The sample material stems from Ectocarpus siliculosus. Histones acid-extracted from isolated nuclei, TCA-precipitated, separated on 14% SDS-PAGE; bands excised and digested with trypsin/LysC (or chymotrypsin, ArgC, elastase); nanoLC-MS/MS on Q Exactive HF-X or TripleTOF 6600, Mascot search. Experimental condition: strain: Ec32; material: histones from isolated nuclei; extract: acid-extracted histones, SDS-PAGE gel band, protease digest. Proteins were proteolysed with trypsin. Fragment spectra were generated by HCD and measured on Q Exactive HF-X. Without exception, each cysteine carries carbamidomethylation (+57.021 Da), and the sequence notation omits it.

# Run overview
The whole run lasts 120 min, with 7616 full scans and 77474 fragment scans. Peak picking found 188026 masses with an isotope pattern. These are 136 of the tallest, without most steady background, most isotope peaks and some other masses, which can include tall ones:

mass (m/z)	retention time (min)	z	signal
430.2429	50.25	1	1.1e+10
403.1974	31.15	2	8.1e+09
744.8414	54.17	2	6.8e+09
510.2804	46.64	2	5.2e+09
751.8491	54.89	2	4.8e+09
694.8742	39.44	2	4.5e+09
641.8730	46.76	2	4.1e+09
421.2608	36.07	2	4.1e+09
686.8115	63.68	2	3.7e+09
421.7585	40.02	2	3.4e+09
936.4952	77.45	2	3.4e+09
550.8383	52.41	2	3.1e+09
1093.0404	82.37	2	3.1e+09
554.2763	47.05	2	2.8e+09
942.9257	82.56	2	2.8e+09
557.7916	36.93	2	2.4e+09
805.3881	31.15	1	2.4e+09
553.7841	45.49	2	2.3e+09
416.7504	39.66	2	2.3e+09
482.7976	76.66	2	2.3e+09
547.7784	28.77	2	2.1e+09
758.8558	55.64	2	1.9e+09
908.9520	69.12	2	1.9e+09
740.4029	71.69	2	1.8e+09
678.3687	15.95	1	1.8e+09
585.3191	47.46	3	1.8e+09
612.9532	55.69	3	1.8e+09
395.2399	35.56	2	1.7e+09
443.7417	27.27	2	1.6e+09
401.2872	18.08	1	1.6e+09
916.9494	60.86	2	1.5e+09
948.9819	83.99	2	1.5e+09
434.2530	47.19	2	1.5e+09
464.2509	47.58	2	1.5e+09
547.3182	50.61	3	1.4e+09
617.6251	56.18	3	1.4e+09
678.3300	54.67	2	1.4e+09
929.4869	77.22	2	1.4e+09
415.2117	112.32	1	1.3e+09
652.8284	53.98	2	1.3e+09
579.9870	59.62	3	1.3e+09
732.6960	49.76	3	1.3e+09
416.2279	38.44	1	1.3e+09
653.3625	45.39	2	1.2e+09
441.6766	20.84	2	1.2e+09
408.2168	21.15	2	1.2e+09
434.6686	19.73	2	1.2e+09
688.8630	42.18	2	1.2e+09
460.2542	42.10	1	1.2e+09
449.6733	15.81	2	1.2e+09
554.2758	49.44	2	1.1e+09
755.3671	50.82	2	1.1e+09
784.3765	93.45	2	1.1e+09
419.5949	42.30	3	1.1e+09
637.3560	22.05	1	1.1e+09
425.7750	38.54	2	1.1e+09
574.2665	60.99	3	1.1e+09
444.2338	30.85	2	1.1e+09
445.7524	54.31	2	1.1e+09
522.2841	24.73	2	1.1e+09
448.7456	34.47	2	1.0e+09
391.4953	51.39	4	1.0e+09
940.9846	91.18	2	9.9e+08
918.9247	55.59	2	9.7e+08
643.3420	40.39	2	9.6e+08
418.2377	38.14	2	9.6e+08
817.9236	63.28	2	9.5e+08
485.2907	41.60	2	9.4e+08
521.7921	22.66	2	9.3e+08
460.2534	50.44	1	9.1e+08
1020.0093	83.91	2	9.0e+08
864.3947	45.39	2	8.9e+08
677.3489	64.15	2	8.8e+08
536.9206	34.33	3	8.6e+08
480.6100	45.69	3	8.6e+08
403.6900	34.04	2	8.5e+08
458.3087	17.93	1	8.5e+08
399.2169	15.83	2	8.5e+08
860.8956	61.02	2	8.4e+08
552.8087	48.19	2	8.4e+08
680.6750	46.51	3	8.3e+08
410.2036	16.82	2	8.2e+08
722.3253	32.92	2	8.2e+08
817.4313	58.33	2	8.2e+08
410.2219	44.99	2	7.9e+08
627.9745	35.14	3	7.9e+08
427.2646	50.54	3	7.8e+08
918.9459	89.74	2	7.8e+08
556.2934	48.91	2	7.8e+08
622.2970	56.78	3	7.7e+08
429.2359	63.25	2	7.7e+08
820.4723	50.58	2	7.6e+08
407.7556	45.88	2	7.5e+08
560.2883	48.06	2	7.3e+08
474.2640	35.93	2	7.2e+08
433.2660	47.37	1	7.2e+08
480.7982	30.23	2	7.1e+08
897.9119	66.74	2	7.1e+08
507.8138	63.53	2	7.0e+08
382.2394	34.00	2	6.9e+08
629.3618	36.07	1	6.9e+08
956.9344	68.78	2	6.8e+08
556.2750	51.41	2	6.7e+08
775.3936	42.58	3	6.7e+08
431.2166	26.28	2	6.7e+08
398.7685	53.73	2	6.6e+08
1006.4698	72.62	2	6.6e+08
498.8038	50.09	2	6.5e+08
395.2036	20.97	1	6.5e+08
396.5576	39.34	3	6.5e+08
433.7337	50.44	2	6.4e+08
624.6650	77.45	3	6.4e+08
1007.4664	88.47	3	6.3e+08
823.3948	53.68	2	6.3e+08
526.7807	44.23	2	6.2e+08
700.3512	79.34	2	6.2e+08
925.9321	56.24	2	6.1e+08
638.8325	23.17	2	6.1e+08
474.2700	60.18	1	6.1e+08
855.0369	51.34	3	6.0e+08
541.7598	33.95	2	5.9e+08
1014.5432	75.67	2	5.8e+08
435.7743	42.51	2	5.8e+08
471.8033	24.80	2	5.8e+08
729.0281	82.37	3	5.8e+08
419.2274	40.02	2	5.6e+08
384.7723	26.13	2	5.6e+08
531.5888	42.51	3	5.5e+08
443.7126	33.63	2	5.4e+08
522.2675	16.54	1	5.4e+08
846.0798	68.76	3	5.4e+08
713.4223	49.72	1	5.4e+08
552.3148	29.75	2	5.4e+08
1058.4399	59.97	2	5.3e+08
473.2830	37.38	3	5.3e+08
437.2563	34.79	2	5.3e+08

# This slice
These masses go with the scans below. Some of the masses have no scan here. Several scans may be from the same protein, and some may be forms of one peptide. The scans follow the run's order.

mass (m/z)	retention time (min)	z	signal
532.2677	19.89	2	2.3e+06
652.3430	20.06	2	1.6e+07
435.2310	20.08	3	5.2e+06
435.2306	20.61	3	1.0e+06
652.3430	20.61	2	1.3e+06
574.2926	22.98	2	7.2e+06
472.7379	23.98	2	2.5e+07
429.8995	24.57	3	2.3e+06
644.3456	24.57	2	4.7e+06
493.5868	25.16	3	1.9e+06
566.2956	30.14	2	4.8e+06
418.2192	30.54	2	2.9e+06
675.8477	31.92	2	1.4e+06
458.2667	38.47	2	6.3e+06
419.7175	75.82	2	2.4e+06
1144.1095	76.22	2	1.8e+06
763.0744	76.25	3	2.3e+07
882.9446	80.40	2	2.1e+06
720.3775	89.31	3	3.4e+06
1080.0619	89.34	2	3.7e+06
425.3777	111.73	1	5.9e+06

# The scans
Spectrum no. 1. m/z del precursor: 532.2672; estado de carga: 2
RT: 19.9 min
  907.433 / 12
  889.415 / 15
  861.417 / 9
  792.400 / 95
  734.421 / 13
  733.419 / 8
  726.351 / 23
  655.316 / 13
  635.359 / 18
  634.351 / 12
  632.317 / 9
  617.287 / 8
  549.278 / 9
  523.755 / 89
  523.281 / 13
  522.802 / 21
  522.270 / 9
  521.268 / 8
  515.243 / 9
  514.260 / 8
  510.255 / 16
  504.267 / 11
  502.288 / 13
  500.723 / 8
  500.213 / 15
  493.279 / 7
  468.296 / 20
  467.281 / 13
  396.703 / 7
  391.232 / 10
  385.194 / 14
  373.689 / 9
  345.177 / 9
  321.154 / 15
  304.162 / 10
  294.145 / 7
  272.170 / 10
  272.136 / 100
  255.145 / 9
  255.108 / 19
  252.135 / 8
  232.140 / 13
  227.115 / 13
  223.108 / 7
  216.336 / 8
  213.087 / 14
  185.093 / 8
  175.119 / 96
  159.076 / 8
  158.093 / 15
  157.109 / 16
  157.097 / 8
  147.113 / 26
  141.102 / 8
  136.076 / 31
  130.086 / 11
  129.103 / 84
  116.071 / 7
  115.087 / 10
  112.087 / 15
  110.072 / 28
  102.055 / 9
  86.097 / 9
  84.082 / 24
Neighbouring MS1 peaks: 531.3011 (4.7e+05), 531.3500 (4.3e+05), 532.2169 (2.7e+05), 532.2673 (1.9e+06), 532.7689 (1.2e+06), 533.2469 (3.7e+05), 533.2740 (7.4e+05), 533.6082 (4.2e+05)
Matched peaks:
| m/z | ion |
|---|---|
| 175.119 | y1 |
| 792.400 | y7 |
| 396.703 | y7^2+ |
| 907.433 | y8 |
| 272.136 | b2 |
| 655.316 | b6 |
| 726.351 | b7 |
| 889.415 | b8 |
| 157.109 | y1-H2O |
| 158.093 | y1-NH3 |
| 321.154 | y2-NH3 |
| 255.108 | b2-NH3 |
| 861.417 | a8 |
| 523.755 | precursor-NH3^2+ |
| 185.093 | DP-CO internal |
| 213.087 | DP internal |
| 112.087 | imm R-NH3 |
| 136.076 | imm Y |
Plausible peptides:
- RDPTNAAYR	99%

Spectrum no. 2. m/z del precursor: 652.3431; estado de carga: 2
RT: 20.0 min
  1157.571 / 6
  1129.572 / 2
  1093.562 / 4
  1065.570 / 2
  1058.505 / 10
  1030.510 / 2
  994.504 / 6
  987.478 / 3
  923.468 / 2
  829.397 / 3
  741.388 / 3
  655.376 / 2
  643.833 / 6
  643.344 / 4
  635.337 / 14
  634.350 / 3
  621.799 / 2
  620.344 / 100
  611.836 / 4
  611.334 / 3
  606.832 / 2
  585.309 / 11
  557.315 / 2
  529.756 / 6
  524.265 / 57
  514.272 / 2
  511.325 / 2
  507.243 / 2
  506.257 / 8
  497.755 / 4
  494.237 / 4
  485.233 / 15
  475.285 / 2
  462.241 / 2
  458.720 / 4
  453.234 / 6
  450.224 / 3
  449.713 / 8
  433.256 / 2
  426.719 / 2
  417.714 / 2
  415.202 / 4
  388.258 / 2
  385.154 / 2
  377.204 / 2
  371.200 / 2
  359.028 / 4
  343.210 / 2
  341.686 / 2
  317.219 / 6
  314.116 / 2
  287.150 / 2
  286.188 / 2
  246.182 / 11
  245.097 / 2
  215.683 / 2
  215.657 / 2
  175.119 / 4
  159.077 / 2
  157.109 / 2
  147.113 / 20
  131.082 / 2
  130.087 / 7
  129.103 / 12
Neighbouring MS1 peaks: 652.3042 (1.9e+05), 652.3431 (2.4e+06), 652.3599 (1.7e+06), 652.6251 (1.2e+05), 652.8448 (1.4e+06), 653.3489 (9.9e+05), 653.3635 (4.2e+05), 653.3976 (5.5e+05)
Matched peaks:
| m/z | ion |
|---|---|
| 147.113 | y1 |
| 246.182 | y2 |
| 317.219 | y3 |
| 388.258 | y4 |
| 475.285 | y5 |
| 514.272 | b5 |
| 585.309 | b6 |
| 341.686 | b7^2+ |
| 829.397 | b8 |
| 415.202 | b8^2+ |
| 458.720 | b9^2+ |
| 987.478 | b10 |
| 494.237 | b10^2+ |
| 1058.505 | b11 |
| 529.756 | b11^2+ |
| 1157.571 | b12 |
| 129.103 | y1-H2O |
| 130.087 | y1-NH3 |
| 655.376 | y7-CH4SO |
| 1129.572 | y12-H2O |
| 449.713 | b9-H2O^2+ |
| 923.468 | b10-CH4SO |
| 485.233 | b10-H2O^2+ |
| 994.504 | b11-CH4SO |
| 557.315 | a6 |
| 1030.510 | a11 |
| 620.344 | precursor-CH4SO^2+ |
| 643.344 | precursor-H2O^2+ |
| 643.833 | precursor-NH3^2+ |
Plausible peptides:
- RAATNAPM(+15.99)SAAVK	99%

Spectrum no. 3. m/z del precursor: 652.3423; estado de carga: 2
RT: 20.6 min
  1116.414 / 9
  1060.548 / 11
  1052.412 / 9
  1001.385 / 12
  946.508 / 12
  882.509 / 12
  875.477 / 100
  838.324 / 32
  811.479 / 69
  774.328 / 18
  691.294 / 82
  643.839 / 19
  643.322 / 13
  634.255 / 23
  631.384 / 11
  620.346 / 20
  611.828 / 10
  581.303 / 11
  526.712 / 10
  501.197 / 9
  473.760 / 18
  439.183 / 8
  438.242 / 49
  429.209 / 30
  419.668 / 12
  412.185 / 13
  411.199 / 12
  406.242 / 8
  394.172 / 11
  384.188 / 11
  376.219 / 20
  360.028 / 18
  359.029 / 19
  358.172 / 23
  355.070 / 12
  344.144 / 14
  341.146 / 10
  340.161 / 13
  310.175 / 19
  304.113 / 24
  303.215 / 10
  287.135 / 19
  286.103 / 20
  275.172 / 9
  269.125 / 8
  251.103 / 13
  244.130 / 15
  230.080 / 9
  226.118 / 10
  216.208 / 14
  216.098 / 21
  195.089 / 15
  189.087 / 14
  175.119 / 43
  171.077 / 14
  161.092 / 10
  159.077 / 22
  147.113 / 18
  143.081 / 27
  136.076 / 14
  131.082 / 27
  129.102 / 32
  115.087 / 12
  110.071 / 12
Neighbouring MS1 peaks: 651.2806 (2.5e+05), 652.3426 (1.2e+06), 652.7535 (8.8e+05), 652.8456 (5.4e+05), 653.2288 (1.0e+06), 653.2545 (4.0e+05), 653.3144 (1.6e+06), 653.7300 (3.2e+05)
Matched peaks:
| m/z | ion |
|---|---|
| 175.119 | y1 |
| 303.215 | y2 |
| 631.384 | y6 |
| 875.477 | y8 |
| 438.242 | y8^2+ |
| 946.508 | y9 |
| 473.760 | y9^2+ |
| 1060.548 | y10 |
| 581.303 | y11^2+ |
| 143.081 | b2 |
| 244.130 | b3 |
| 358.172 | b4 |
| 429.209 | b5 |
| 811.479 | y8-CH4SO |
| 406.242 | y8-CH4SO^2+ |
| 226.118 | b3-H2O |
| 340.161 | b4-H2O |
| 341.146 | b4-NH3 |
| 411.199 | b5-H2O |
| 412.185 | b5-NH3 |
| 115.087 | a2 |
| 620.346 | precursor-CH4SO^2+ |
| 269.125 | ATN-H2O internal |
| 287.135 | ATN internal |
| 384.188 | TNAP internal |
Plausible peptides:
- AATNAPM(+15.99)SAAVKR	99%
Probably co-isolated: STDYM(+15.99)GGCNGAR [z=2] - b2 189.087, b3 304.113, y7 691.294, y8 838.324, y10 1116.414

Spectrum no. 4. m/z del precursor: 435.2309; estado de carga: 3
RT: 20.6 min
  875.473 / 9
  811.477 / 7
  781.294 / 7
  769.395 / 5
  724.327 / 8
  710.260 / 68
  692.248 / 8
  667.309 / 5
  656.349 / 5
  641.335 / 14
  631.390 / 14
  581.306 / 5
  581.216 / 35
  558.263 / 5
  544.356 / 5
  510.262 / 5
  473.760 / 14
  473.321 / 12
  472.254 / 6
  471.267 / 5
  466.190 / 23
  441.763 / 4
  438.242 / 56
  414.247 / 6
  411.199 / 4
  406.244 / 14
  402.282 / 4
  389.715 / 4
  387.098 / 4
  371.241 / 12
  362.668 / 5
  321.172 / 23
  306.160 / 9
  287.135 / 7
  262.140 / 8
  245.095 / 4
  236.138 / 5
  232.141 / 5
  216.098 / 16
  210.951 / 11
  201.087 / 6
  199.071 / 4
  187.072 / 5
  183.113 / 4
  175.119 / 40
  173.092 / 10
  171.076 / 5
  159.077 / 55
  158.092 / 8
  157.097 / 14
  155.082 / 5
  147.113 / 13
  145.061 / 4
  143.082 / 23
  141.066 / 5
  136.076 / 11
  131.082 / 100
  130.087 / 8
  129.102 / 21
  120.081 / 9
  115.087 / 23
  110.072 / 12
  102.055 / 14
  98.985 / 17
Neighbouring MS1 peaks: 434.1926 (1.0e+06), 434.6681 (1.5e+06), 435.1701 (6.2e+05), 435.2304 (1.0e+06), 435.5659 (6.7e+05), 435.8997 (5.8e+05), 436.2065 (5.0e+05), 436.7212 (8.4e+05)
The same neutral mass as scan 3, at another charge and at about the same time. Shared peaks include that scan's b2, y1, y6, y8, y8^2+, y9^2+ and y11^2+.
Matched peaks:
| m/z | ion |
|---|---|
| 175.119 | y1 |
| 402.282 | y3 |
| 473.321 | y4 |
| 544.356 | y5 |
| 631.390 | y6 |
| 389.715 | y7^2+ |
| 875.473 | y8 |
| 438.242 | y8^2+ |
| 473.760 | y9^2+ |
| 581.306 | y11^2+ |
| 143.082 | b2 |
| 158.092 | y1-NH3 |
| 811.477 | y8-CH4SO |
| 406.244 | y8-CH4SO^2+ |
| 441.763 | y9-CH4SO^2+ |
| 411.199 | b5-H2O |
| 115.087 | a2 |
| 287.135 | ATN internal |
Plausible peptides:
- AATNAPM(+15.99)SAAVKR	99%

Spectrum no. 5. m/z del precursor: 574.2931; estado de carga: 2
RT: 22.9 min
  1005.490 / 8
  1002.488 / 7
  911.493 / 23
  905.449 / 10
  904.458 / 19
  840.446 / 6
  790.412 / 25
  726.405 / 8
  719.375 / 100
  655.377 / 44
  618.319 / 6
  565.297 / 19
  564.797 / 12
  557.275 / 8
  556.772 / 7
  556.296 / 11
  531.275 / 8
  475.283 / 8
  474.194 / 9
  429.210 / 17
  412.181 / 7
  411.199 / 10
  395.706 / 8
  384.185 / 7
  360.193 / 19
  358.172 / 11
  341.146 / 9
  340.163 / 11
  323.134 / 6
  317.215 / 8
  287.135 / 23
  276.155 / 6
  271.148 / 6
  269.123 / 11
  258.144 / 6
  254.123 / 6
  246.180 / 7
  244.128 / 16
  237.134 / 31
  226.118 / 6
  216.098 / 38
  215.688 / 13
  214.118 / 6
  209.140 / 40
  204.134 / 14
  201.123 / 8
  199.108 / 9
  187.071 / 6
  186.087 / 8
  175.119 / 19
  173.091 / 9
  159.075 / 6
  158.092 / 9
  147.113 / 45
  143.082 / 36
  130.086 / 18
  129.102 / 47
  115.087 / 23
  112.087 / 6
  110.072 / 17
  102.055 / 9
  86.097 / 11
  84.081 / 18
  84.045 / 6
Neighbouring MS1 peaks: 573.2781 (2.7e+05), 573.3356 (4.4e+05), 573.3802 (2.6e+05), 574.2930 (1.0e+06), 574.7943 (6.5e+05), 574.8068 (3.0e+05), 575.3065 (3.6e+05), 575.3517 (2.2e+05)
Against scan 3, the neutral mass is about 156.10 Da lighter. Recurring here: that scan's b2, b3, b4 and b5. Moved by the same mass, divided by the ion's charge: that scan's y2 to 147.113 (y1 here), y6 to 475.283 (y5 here), y8 to 719.375 (y7 here), y8^2+ to 360.193 (y7^2+ here), y9 to 790.412 (y8 here).
Matched peaks:
| m/z | ion |
|---|---|
| 147.113 | y1 |
| 246.180 | y2 |
| 317.215 | y3 |
| 475.283 | y5 |
| 719.375 | y7 |
| 360.193 | y7^2+ |
| 790.412 | y8 |
| 395.706 | y8^2+ |
| 904.458 | y9 |
| 1005.490 | y10 |
| 143.082 | b2 |
| 244.128 | b3 |
| 358.172 | b4 |
| 429.210 | b5 |
| 129.102 | y1-H2O |
| 130.086 | y1-NH3 |
| 655.377 | y7-CH4SO |
| 226.118 | b3-H2O |
| 340.163 | b4-H2O |
| 341.146 | b4-NH3 |
| 411.199 | b5-H2O |
| 412.181 | b5-NH3 |
| 115.087 | a2 |
| 565.297 | precursor-H2O^2+ |
| 158.092 | NA-CO internal |
| 159.075 | SA internal |
| 173.091 | AT internal |
| 186.087 | NA internal |
| 216.098 | TN internal |
| 269.123 | ATN-H2O internal |
| 287.135 | ATN internal |
| 384.185 | TNAP internal |
| 84.081 | imm K-NH3 |
Plausible peptides:
- AATNAPM(+15.99)SAAVK	99%

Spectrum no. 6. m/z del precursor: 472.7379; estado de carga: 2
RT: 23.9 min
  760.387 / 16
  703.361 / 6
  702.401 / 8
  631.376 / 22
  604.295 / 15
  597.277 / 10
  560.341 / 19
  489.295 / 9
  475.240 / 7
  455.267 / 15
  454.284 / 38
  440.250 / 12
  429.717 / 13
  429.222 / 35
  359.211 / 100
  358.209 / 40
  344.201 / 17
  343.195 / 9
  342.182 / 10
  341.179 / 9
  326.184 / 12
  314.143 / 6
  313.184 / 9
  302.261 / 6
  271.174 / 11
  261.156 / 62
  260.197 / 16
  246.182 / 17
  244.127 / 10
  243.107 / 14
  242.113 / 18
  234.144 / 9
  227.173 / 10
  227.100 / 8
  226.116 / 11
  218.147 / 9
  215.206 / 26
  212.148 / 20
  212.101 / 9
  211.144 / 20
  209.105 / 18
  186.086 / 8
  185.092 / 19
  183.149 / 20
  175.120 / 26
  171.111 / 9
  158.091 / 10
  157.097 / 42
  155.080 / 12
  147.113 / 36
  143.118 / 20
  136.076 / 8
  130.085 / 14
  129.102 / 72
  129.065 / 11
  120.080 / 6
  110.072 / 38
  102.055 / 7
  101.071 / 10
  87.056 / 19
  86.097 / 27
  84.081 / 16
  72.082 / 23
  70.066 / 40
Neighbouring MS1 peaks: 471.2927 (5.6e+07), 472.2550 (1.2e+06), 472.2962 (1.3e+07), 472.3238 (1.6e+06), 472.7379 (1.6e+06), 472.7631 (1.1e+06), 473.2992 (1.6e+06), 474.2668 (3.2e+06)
Matched peaks:
| m/z | ion |
|---|---|
| 147.113 | y1 |
| 261.156 | y2 |
| 604.295 | y5 |
| 703.361 | y6 |
| 760.387 | y7 |
| 429.222 | y8^2+ |
| 185.092 | b2 |
| 242.113 | b3 |
| 341.179 | b4 |
| 129.102 | y1-H2O |
| 130.085 | y1-NH3 |
| 244.127 | y2-NH3 |
| 157.097 | a2 |
| 70.066 | imm P |
| 72.082 | imm V |
| 84.081 | imm K-NH3 |
| 87.056 | imm N |
| 102.055 | imm E |
Plausible peptides:
- SPGVEVDNK	99%

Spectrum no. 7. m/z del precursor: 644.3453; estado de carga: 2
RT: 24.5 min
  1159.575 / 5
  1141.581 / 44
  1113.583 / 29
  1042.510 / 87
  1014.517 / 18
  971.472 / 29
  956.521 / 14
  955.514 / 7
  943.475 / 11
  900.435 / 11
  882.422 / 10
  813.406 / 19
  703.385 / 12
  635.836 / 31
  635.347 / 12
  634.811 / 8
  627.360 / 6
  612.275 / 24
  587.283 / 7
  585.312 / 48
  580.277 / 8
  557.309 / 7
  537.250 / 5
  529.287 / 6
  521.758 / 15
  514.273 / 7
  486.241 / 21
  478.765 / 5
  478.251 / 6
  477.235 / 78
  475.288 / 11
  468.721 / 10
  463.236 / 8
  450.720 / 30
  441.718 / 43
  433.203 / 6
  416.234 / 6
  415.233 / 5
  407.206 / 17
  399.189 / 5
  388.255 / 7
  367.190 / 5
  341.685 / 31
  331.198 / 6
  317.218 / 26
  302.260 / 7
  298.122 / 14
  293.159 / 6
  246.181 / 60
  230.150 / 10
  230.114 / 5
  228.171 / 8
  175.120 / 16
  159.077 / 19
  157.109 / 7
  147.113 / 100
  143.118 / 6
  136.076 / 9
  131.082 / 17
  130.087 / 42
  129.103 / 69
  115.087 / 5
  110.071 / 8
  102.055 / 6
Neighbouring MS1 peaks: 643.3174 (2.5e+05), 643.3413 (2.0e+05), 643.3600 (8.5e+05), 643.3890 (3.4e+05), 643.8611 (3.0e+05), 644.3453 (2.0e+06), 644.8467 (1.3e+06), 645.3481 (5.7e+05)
Against scan 2, this peptide measures about 16.00 Da lighter. Recurring here: scan 2's b5, b6, b7^2+, y1, y2, y3, y4 and y5. Shifted by that mass, divided by the ion's charge: that scan's b8 to 813.406, b8^2+ to 407.206, b9^2+ to 450.720, b10 to 971.472, b10^2+ to 486.241.
Matched peaks:
| m/z | ion |
|---|---|
| 147.113 | y1 |
| 246.181 | y2 |
| 317.218 | y3 |
| 388.255 | y4 |
| 475.288 | y5 |
| 703.385 | y7 |
| 514.273 | b5 |
| 585.312 | b6 |
| 293.159 | b6^2+ |
| 341.685 | b7^2+ |
| 813.406 | b8 |
| 407.206 | b8^2+ |
| 900.435 | b9 |
| 450.720 | b9^2+ |
| 971.472 | b10 |
| 486.241 | b10^2+ |
| 1042.510 | b11 |
| 521.758 | b11^2+ |
| 1141.581 | b12 |
| 129.103 | y1-H2O |
| 130.087 | y1-NH3 |
| 228.171 | y2-H2O |
| 882.422 | b9-H2O |
| 441.718 | b9-H2O^2+ |
| 477.235 | b10-H2O^2+ |
| 943.475 | a10 |
| 1014.517 | a11 |
| 1113.583 | a12 |
| 635.347 | precursor-H2O^2+ |
| 635.836 | precursor-NH3^2+ |
| 131.082 | SA-CO internal |
| 159.077 | SA internal |
| 230.114 | SAA internal |
Plausible peptides:
- RAATNAPMSAAVK	99%

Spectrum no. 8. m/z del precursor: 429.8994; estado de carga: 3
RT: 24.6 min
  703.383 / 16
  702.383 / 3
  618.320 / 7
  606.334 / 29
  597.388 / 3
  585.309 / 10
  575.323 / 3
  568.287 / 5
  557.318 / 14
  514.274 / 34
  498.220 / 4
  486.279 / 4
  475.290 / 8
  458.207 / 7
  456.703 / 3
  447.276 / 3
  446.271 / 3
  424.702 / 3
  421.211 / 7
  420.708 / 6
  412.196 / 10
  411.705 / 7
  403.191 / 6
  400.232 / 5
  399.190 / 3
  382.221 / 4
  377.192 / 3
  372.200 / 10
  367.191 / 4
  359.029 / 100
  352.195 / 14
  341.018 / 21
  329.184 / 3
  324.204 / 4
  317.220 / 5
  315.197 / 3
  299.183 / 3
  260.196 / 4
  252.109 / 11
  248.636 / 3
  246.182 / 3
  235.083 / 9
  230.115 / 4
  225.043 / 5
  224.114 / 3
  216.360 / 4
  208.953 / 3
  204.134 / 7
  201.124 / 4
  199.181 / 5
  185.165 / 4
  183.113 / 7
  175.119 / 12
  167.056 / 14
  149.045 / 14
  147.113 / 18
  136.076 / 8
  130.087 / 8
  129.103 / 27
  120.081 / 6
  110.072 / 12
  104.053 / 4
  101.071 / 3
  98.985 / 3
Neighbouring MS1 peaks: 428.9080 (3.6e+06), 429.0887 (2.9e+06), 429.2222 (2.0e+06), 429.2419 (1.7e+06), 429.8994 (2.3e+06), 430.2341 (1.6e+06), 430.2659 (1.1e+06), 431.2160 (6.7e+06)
Same neutral mass as scan 7, in a different charge state and at about the same time. The peaks in common include scan 7's b5, b6, y1, y2, y3, y5 and y7.
Matched peaks:
| m/z | ion |
|---|---|
| 147.113 | y1 |
| 246.182 | y2 |
| 317.220 | y3 |
| 475.290 | y5 |
| 606.334 | y6 |
| 703.383 | y7 |
| 352.195 | y7^2+ |
| 299.183 | b3 |
| 400.232 | b4 |
| 514.274 | b5 |
| 585.309 | b6 |
| 129.103 | y1-H2O |
| 130.087 | y1-NH3 |
| 382.221 | b4-H2O |
| 248.636 | b5-H2O^2+ |
| 568.287 | b6-NH3 |
| 486.279 | a5 |
| 557.318 | a6 |
| 230.115 | SAA internal |
| 329.184 | SAAV internal |
| 458.207 | PMSAA internal |
| 104.053 | imm M |
Plausible peptides:
- RAATNAPMSAAVK	99%

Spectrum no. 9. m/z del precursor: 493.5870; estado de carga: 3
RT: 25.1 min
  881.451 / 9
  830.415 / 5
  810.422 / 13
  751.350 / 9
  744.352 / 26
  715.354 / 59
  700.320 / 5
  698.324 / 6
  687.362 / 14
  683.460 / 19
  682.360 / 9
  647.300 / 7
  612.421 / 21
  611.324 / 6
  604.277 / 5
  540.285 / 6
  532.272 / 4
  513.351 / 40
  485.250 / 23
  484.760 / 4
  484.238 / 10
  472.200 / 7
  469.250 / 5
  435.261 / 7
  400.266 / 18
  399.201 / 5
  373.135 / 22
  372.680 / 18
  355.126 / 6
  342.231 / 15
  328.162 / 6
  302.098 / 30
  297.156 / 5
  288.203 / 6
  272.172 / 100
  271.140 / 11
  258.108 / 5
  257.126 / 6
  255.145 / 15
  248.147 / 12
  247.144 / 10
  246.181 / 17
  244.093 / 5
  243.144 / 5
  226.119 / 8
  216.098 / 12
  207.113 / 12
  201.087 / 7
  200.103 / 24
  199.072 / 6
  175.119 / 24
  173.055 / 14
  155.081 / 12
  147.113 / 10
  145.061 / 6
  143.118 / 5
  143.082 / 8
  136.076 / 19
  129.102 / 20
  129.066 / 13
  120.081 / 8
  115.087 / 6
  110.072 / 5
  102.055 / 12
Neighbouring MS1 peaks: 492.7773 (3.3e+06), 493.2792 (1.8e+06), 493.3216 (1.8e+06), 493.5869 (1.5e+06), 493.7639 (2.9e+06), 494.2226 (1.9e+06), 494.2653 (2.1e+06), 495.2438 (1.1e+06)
Matched peaks:
| m/z | ion |
|---|---|
| 175.119 | y1 |
| 810.422 | y8 |
| 881.451 | y9 |
| 129.066 | b2 |
| 399.201 | b6 |
| 532.272 | y12-NH3^2+ |
| 120.081 | imm F |
Plausible peptides:
- AGVGGGGAAAGGLGFFGR	90%
Probably co-isolated: DGEAVIKPR [z=2] - b2 173.055, y2 272.172, b3 302.098, b4 373.135, y3 400.266, y4 513.351, y5 612.421, y6 683.460

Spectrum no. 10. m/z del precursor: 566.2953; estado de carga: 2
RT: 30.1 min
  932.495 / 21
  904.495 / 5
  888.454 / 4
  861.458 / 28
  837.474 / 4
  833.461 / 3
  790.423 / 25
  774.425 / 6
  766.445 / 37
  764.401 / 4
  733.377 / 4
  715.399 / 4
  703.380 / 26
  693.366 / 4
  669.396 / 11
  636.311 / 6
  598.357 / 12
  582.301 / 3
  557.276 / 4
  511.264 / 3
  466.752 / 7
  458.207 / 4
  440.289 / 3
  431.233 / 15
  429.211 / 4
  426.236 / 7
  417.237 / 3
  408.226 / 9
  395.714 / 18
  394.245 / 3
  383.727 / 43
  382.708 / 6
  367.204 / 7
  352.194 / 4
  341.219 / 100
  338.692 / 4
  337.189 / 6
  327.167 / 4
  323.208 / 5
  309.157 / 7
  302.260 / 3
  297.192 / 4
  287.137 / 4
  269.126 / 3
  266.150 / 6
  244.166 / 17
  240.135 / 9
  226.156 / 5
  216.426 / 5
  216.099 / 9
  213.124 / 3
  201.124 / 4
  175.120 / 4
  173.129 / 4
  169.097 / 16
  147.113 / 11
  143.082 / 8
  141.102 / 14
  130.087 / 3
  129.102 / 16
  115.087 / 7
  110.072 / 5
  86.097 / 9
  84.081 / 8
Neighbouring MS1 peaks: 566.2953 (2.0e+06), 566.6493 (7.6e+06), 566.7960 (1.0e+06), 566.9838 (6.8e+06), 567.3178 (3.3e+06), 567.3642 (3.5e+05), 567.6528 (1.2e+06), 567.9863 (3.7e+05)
Against scan 5, the neutral mass is about 16.00 Da lighter. Shared peaks include scan 5's b2, b5 and y1. Moved by the same mass, divided by the ion's charge: that scan's y7 to 703.380, y7^2+ to 352.194, y8 to 774.425, y9 to 888.454.
Matched peaks:
| m/z | ion |
|---|---|
| 147.113 | y1 |
| 703.380 | y7 |
| 352.194 | y7^2+ |
| 774.425 | y8 |
| 888.454 | y9 |
| 143.082 | b2 |
| 429.211 | b5 |
| 129.102 | y1-H2O |
| 130.087 | y1-NH3 |
| 115.087 | a2 |
| 84.081 | imm K-NH3 |
Plausible peptides:
- AATNAPMSAAVK	90%

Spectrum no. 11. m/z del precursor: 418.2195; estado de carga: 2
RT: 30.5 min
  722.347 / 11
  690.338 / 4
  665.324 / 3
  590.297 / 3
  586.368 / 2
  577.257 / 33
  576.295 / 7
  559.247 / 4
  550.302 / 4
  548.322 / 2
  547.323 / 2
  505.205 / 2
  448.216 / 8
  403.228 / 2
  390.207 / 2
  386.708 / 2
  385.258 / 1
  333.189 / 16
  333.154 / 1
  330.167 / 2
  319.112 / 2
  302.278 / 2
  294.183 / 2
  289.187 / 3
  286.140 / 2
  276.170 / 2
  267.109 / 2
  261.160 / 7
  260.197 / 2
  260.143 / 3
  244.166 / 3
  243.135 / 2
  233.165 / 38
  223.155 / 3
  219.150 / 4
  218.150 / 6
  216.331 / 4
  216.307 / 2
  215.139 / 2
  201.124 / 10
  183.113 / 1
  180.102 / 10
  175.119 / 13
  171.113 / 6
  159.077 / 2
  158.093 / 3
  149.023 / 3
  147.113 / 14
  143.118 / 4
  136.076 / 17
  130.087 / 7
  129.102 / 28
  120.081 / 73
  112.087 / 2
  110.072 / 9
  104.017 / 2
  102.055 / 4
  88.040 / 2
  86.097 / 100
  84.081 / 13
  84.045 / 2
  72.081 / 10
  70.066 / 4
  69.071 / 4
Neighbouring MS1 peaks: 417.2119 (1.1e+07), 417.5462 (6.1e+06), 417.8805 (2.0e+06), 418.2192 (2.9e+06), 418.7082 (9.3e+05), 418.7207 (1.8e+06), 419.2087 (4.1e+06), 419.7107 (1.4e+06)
Matched peaks:
| m/z | ion |
|---|---|
| 147.113 | y1 |
| 218.150 | y2 |
| 289.187 | y3 |
| 403.228 | y4 |
| 550.302 | y5 |
| 665.324 | y6 |
| 722.347 | y7 |
| 171.113 | b2 |
| 286.140 | b3 |
| 129.102 | y1-H2O |
| 130.087 | y1-NH3 |
| 201.124 | y2-NH3 |
| 143.118 | a2 |
| 333.154 | FNA internal |
| 84.081 | imm K-NH3 |
| 86.097 | imm L/I |
| 88.040 | imm D |
| 120.081 | imm F |
Plausible peptides:
- IGDFNAAK	99%
Probably co-isolated: FLEDGTR [z=2] - y1 175.119, b2 261.160, y3 333.189, y4 448.216, y5 577.257, y6 690.338

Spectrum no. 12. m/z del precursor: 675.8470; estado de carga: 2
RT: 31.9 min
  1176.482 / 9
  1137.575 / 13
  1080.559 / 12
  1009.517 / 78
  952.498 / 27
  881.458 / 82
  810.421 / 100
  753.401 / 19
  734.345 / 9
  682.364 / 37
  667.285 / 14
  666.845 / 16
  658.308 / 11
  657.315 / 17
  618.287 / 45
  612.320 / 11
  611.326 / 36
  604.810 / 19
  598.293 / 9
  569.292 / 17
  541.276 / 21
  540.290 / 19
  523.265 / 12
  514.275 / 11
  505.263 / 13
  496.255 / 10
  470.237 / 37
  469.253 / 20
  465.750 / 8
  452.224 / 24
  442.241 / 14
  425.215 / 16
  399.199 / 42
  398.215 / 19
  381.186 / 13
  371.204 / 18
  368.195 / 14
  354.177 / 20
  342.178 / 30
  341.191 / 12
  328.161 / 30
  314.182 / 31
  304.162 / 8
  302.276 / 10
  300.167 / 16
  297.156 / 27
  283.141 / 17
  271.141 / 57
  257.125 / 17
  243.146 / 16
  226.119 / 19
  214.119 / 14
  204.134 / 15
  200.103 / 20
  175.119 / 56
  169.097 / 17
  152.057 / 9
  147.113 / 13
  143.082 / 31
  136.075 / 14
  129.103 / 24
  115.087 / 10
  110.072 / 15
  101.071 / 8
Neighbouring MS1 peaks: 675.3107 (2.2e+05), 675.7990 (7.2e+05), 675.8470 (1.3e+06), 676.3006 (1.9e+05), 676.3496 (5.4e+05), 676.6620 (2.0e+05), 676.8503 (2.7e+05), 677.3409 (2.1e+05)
Compared with scan 9, this peptide measures about 128.06 Da lighter. The peaks in common include that scan's y1, y8 and y9. Moved by the same mass: that scan's b6 to 271.141 (b4 here).
Matched peaks:
| m/z | ion |
|---|---|
| 175.119 | y1 |
| 753.401 | y7 |
| 810.421 | y8 |
| 881.458 | y9 |
| 952.498 | y10 |
| 1080.559 | y12 |
| 1137.575 | y13 |
| 569.292 | y13^2+ |
| 214.119 | b3 |
| 271.141 | b4 |
| 328.161 | b5 |
| 399.199 | b6 |
| 470.237 | b7 |
| 541.276 | b8 |
| 598.293 | b9 |
| 381.186 | b6-H2O |
| 452.224 | b7-H2O |
| 523.265 | b8-H2O |
| 129.103 | a2 |
| 243.146 | a4 |
| 300.167 | a5 |
| 371.204 | a6 |
| 442.241 | a7 |
| 666.845 | precursor-H2O^2+ |
| 115.087 | AA-CO internal |
| 143.082 | AA internal |
| 200.103 | GAA internal |
| 257.125 | GGAA internal |
Plausible peptides:
- VGGGGAAAGGLGFFGR	99%

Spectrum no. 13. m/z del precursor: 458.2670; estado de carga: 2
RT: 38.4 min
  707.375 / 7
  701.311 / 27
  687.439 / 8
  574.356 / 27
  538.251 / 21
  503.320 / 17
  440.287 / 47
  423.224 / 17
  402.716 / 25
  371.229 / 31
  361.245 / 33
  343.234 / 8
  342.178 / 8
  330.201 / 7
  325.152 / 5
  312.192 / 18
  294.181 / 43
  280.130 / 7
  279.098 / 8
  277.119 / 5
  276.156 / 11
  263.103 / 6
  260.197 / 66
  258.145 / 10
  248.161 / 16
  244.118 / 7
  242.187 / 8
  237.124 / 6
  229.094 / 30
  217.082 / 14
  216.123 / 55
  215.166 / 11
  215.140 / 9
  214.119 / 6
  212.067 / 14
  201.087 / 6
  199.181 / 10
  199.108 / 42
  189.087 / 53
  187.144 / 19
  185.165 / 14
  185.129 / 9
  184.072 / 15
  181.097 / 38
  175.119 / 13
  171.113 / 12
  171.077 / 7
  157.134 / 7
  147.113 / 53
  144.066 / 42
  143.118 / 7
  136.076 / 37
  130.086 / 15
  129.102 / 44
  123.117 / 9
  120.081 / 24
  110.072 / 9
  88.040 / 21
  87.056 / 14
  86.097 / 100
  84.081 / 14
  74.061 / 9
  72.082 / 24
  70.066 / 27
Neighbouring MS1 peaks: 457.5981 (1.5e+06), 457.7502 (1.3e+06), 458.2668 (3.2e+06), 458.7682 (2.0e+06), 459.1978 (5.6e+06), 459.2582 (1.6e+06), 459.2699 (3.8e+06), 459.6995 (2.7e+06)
Matched peaks:
| m/z | ion |
|---|---|
| 147.113 | y1 |
| 248.161 | y2 |
| 361.245 | y3 |
| 503.320 | y5 |
| 574.356 | y6 |
| 687.439 | y7 |
| 229.094 | b2 |
| 342.178 | b3 |
| 129.102 | y1-H2O |
| 130.086 | y1-NH3 |
| 343.234 | y3-H2O |
| 212.067 | b2-NH3 |
| 325.152 | b3-NH3 |
| 87.056 | a1 |
| 214.119 | AAA internal |
| 74.061 | imm T |
| 84.081 | imm K-NH3 |
| 86.097 | imm L/I |
Plausible peptides:
- NNLAAALTK	99%

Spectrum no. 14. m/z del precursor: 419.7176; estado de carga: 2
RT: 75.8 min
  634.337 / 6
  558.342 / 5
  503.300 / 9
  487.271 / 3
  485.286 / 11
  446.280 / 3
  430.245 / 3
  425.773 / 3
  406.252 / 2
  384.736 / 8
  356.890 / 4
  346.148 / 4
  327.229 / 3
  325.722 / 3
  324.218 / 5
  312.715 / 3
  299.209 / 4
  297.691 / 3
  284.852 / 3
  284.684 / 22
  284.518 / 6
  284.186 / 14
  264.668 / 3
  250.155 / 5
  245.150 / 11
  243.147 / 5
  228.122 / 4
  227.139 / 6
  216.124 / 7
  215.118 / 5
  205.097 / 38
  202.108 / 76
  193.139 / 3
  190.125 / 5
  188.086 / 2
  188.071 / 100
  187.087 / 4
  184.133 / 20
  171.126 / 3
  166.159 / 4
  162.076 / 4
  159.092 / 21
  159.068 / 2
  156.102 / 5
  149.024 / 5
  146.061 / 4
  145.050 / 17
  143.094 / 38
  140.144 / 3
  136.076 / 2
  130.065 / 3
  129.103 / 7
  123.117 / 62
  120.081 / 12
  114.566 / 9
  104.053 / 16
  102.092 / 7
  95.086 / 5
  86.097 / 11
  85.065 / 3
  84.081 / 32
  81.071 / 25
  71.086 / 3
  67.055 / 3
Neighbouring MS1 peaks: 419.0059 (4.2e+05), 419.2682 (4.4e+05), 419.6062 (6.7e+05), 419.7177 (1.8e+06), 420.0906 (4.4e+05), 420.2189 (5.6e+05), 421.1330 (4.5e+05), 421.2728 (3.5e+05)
Matched peaks:
| m/z | ion |
|---|---|
| 205.097 | y1 |
| 299.209 | b3 |
| 446.280 | b4 |
| 503.300 | b5 |
| 634.337 | b6 |
| 187.087 | y1-H2O |
| 485.286 | b5-H2O |
| 243.147 | b5-H2O^2+ |
| 84.081 | imm K-NH3 |
| 86.097 | imm L/I |
| 104.053 | imm M |
| 120.081 | imm F |
| 159.092 | imm W |
Plausible peptides:
- KGLFGMW	98%

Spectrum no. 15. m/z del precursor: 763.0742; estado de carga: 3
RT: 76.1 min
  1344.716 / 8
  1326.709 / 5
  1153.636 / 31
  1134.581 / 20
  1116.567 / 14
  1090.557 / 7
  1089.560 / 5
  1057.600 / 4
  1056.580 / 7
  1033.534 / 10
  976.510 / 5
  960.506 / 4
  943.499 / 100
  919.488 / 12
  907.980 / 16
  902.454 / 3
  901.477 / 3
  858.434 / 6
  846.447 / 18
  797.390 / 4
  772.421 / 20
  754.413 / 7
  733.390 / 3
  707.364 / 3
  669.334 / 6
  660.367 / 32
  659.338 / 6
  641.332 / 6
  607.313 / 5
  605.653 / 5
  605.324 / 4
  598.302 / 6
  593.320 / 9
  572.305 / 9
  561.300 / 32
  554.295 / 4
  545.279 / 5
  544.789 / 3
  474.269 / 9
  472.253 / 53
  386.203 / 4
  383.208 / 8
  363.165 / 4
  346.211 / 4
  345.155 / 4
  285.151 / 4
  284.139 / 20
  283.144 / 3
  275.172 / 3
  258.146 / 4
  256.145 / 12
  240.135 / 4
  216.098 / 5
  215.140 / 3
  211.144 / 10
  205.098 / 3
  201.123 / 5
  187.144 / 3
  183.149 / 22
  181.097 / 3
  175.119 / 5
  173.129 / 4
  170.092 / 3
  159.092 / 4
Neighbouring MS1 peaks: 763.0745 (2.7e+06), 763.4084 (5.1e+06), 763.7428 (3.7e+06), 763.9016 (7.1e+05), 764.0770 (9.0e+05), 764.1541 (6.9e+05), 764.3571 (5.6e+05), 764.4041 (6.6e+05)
Matched peaks:
| m/z | ion |
|---|---|
| 275.172 | y2 |
| 346.211 | y3 |
| 474.269 | y5 |
| 561.300 | y6 |
| 660.367 | y7 |
| 846.447 | y8 |
| 943.499 | y9 |
| 472.253 | y9^2+ |
| 1056.580 | y10 |
| 1153.636 | y11 |
| 258.146 | b2 |
| 386.203 | b3 |
| 572.305 | b5 |
| 659.338 | b6 |
| 772.421 | b7 |
| 919.488 | b8 |
| 976.510 | b9 |
| 1033.534 | b10 |
| 1134.581 | b11 |
| 1344.716 | b13 |
| 240.135 | b2-H2O |
| 554.295 | b5-H2O |
| 641.332 | b6-H2O |
| 754.413 | b7-H2O |
| 901.477 | b8-H2O |
| 902.454 | b8-NH3 |
| 1116.567 | b11-H2O |
| 607.313 | b12-H2O^2+ |
| 1326.709 | b13-H2O |
| 173.129 | SI-CO internal |
| 183.149 | PL-CO internal |
| 201.123 | SI internal |
| 205.098 | FG internal |
| 211.144 | PL internal |
| 216.098 | QS internal |
| 256.145 | PW-CO internal |
| 284.139 | PW internal |
| 363.165 | FGGT internal |
| 383.208 | PWV internal |
| 598.302 | PWVSGA internal |
| 159.092 | imm W |
Plausible peptides:
- KEQSVSIFGGTPLPWVSGAAQK	99%

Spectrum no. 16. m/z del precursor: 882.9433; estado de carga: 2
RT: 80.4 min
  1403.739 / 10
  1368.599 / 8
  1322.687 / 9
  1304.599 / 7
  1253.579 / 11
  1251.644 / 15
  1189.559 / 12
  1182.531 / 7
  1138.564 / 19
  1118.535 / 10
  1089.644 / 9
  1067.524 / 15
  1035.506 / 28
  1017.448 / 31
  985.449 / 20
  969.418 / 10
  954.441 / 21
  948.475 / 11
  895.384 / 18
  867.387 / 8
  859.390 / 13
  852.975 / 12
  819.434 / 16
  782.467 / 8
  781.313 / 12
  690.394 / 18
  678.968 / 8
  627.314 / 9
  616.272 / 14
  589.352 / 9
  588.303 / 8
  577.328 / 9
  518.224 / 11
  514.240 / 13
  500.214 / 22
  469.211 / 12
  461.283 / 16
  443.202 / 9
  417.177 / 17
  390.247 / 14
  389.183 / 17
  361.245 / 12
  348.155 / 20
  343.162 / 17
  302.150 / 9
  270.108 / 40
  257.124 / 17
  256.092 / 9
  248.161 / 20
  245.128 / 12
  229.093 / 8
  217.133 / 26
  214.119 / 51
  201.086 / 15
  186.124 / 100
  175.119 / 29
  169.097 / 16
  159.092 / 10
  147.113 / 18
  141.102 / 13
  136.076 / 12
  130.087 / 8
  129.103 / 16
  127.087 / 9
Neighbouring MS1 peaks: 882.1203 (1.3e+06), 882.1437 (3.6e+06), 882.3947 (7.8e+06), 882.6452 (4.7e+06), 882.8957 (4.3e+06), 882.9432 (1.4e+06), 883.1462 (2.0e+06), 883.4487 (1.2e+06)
Matched peaks:
| m/z | ion |
|---|---|
| 147.113 | y1 |
| 954.441 | y8 |
| 1067.524 | y9 |
| 1138.564 | y10 |
| 1251.644 | y11 |
| 1322.687 | y12 |
| 257.124 | b3 |
| 443.202 | b4 |
| 514.240 | b5 |
| 129.103 | y1-H2O |
| 130.087 | y1-NH3 |
| 469.211 | y8-NH3^2+ |
| 136.076 | imm Y |
| 159.092 | imm W |
Plausible peptides:
- AGQWALAISEYEEAVK	90%

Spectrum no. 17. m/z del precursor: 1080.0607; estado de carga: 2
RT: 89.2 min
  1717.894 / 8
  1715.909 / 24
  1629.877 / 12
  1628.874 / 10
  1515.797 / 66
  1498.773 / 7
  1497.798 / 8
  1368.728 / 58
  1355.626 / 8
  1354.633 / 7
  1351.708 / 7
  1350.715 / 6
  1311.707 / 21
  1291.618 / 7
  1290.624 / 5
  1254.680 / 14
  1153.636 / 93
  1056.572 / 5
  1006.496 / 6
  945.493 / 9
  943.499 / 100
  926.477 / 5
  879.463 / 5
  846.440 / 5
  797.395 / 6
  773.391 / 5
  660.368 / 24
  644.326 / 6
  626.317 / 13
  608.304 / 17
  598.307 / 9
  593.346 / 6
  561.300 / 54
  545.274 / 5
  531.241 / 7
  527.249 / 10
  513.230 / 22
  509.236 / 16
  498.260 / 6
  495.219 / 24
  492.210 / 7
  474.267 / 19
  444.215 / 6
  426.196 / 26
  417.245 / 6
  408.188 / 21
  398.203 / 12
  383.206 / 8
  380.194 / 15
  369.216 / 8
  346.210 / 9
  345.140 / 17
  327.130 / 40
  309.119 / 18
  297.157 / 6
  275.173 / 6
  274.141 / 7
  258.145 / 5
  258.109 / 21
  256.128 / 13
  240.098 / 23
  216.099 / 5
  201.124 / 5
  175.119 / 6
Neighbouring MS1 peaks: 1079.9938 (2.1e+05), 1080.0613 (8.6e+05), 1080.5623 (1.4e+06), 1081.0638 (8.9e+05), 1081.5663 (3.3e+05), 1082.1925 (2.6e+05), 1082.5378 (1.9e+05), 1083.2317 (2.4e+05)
Against scan 15, the neutral mass is about 128.09 Da lighter. The peaks in common include scan 15's y2, y3, y5, y6, y7, y8, y9 and y11. Moved by the same mass: scan 15's b3 to 258.109 (b2 here), b5 to 444.215 (b4 here), b6 to 531.241 (b5 here), b7 to 644.326 (b6 here).
Matched peaks:
| m/z | ion |
|---|---|
| 275.173 | y2 |
| 346.210 | y3 |
| 417.245 | y4 |
| 474.267 | y5 |
| 561.300 | y6 |
| 660.368 | y7 |
| 846.440 | y8 |
| 943.499 | y9 |
| 1153.636 | y11 |
| 1254.680 | y12 |
| 1311.707 | y13 |
| 1368.728 | y14 |
| 1515.797 | y15 |
| 1628.874 | y16 |
| 1715.909 | y17 |
| 258.109 | b2 |
| 345.140 | b3 |
| 444.215 | b4 |
| 531.241 | b5 |
| 644.326 | b6 |
| 258.145 | y2-NH3 |
| 926.477 | y9-NH3 |
| 1350.715 | y14-H2O |
| 1351.708 | y14-NH3 |
| 1497.798 | y15-H2O |
| 1498.773 | y15-NH3 |
| 240.098 | b2-H2O |
| 327.130 | b3-H2O |
| 426.196 | b4-H2O |
| 513.230 | b5-H2O |
| 626.317 | b6-H2O |
| 773.391 | b7-H2O |
| 201.124 | SI internal |
| 216.099 | QS internal |
| 256.128 | GTP internal |
| 274.141 | SVS internal |
| 369.216 | GTPL internal |
| 383.206 | PWV internal |
| 593.346 | PLPWV internal |
| 1629.877 | y16 M+1 |
Plausible peptides:
- EQSVSIFGGTPLPWVSGAAQK	99%

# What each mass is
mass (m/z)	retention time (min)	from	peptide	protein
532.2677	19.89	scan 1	RDPTNAAYR	Hsp70-Hsp90 organising protein (D7FMZ5)
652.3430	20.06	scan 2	RAATNAPM(+15.99)SAAVK	MRPL25 domain-containing protein (D7G4S4)
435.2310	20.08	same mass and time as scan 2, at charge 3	RAATNAPM(+15.99)SAAVK	MRPL25 domain-containing protein (D7G4S4)
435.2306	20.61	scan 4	AATNAPM(+15.99)SAAVKR	MRPL25 domain-containing protein (D7G4S4)
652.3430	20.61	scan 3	AATNAPM(+15.99)SAAVKR	MRPL25 domain-containing protein (D7G4S4)
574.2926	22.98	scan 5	AATNAPM(+15.99)SAAVK	MRPL25 domain-containing protein (D7G4S4)
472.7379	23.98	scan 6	SPGVEVDNK	MRPL25 domain-containing protein (D7G4S4)
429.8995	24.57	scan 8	RAATNAPMSAAVK	MRPL25 domain-containing protein (D7G4S4)
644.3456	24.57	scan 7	RAATNAPMSAAVK	MRPL25 domain-containing protein (D7G4S4)
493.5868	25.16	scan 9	AGVGGGGAAAGGLGFFGR	Uncharacterized protein (D7FGV3)
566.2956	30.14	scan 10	AATNAPMSAAVK	MRPL25 domain-containing protein (D7G4S4)
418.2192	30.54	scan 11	IGDFNAAK	Hsp70-Hsp90 organising protein (D7FMZ5)
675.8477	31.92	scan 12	VGGGGAAAGGLGFFGR	Uncharacterized protein (D7FGV3)
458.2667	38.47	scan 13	NNLAAALTK	Hsp70-Hsp90 organising protein (D7FMZ5)
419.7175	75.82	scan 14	KGLFGMW	MRPL25 domain-containing protein (D7G4S4)
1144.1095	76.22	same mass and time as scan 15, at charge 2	KEQSVSIFGGTPLPWVSGAAQK	MRPL25 domain-containing protein (D7G4S4)
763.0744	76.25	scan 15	KEQSVSIFGGTPLPWVSGAAQK	MRPL25 domain-containing protein (D7G4S4)
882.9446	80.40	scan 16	AGQWALAISEYEEAVK	Hsp70-Hsp90 organising protein (D7FMZ5)
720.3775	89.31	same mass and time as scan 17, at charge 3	EQSVSIFGGTPLPWVSGAAQK	MRPL25 domain-containing protein (D7G4S4)
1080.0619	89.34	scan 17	EQSVSIFGGTPLPWVSGAAQK	MRPL25 domain-containing protein (D7G4S4)
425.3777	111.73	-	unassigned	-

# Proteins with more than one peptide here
- Scans 1, 11, 13 and 16: 4 peptides of Hsp70-Hsp90 organising protein (Esi_0172_0055, D7FMZ5). These scans cover residues 424-465 of its 595 residues.
- Scans 2, 3, 4, 5, 6, 7, 8, 10, 14, 15 and 17: 7 peptides of MRPL25 domain-containing protein (Esi_0058_0050, D7G4S4). These scans cover residues 170-200, 211-224 and 249-255 of its 255 residues.
- Scans 9 and 12: 2 peptides of Uncharacterized protein (Esi_0102_0026, D7FGV3). These scans cover residues 709-726 of its 1117 residues.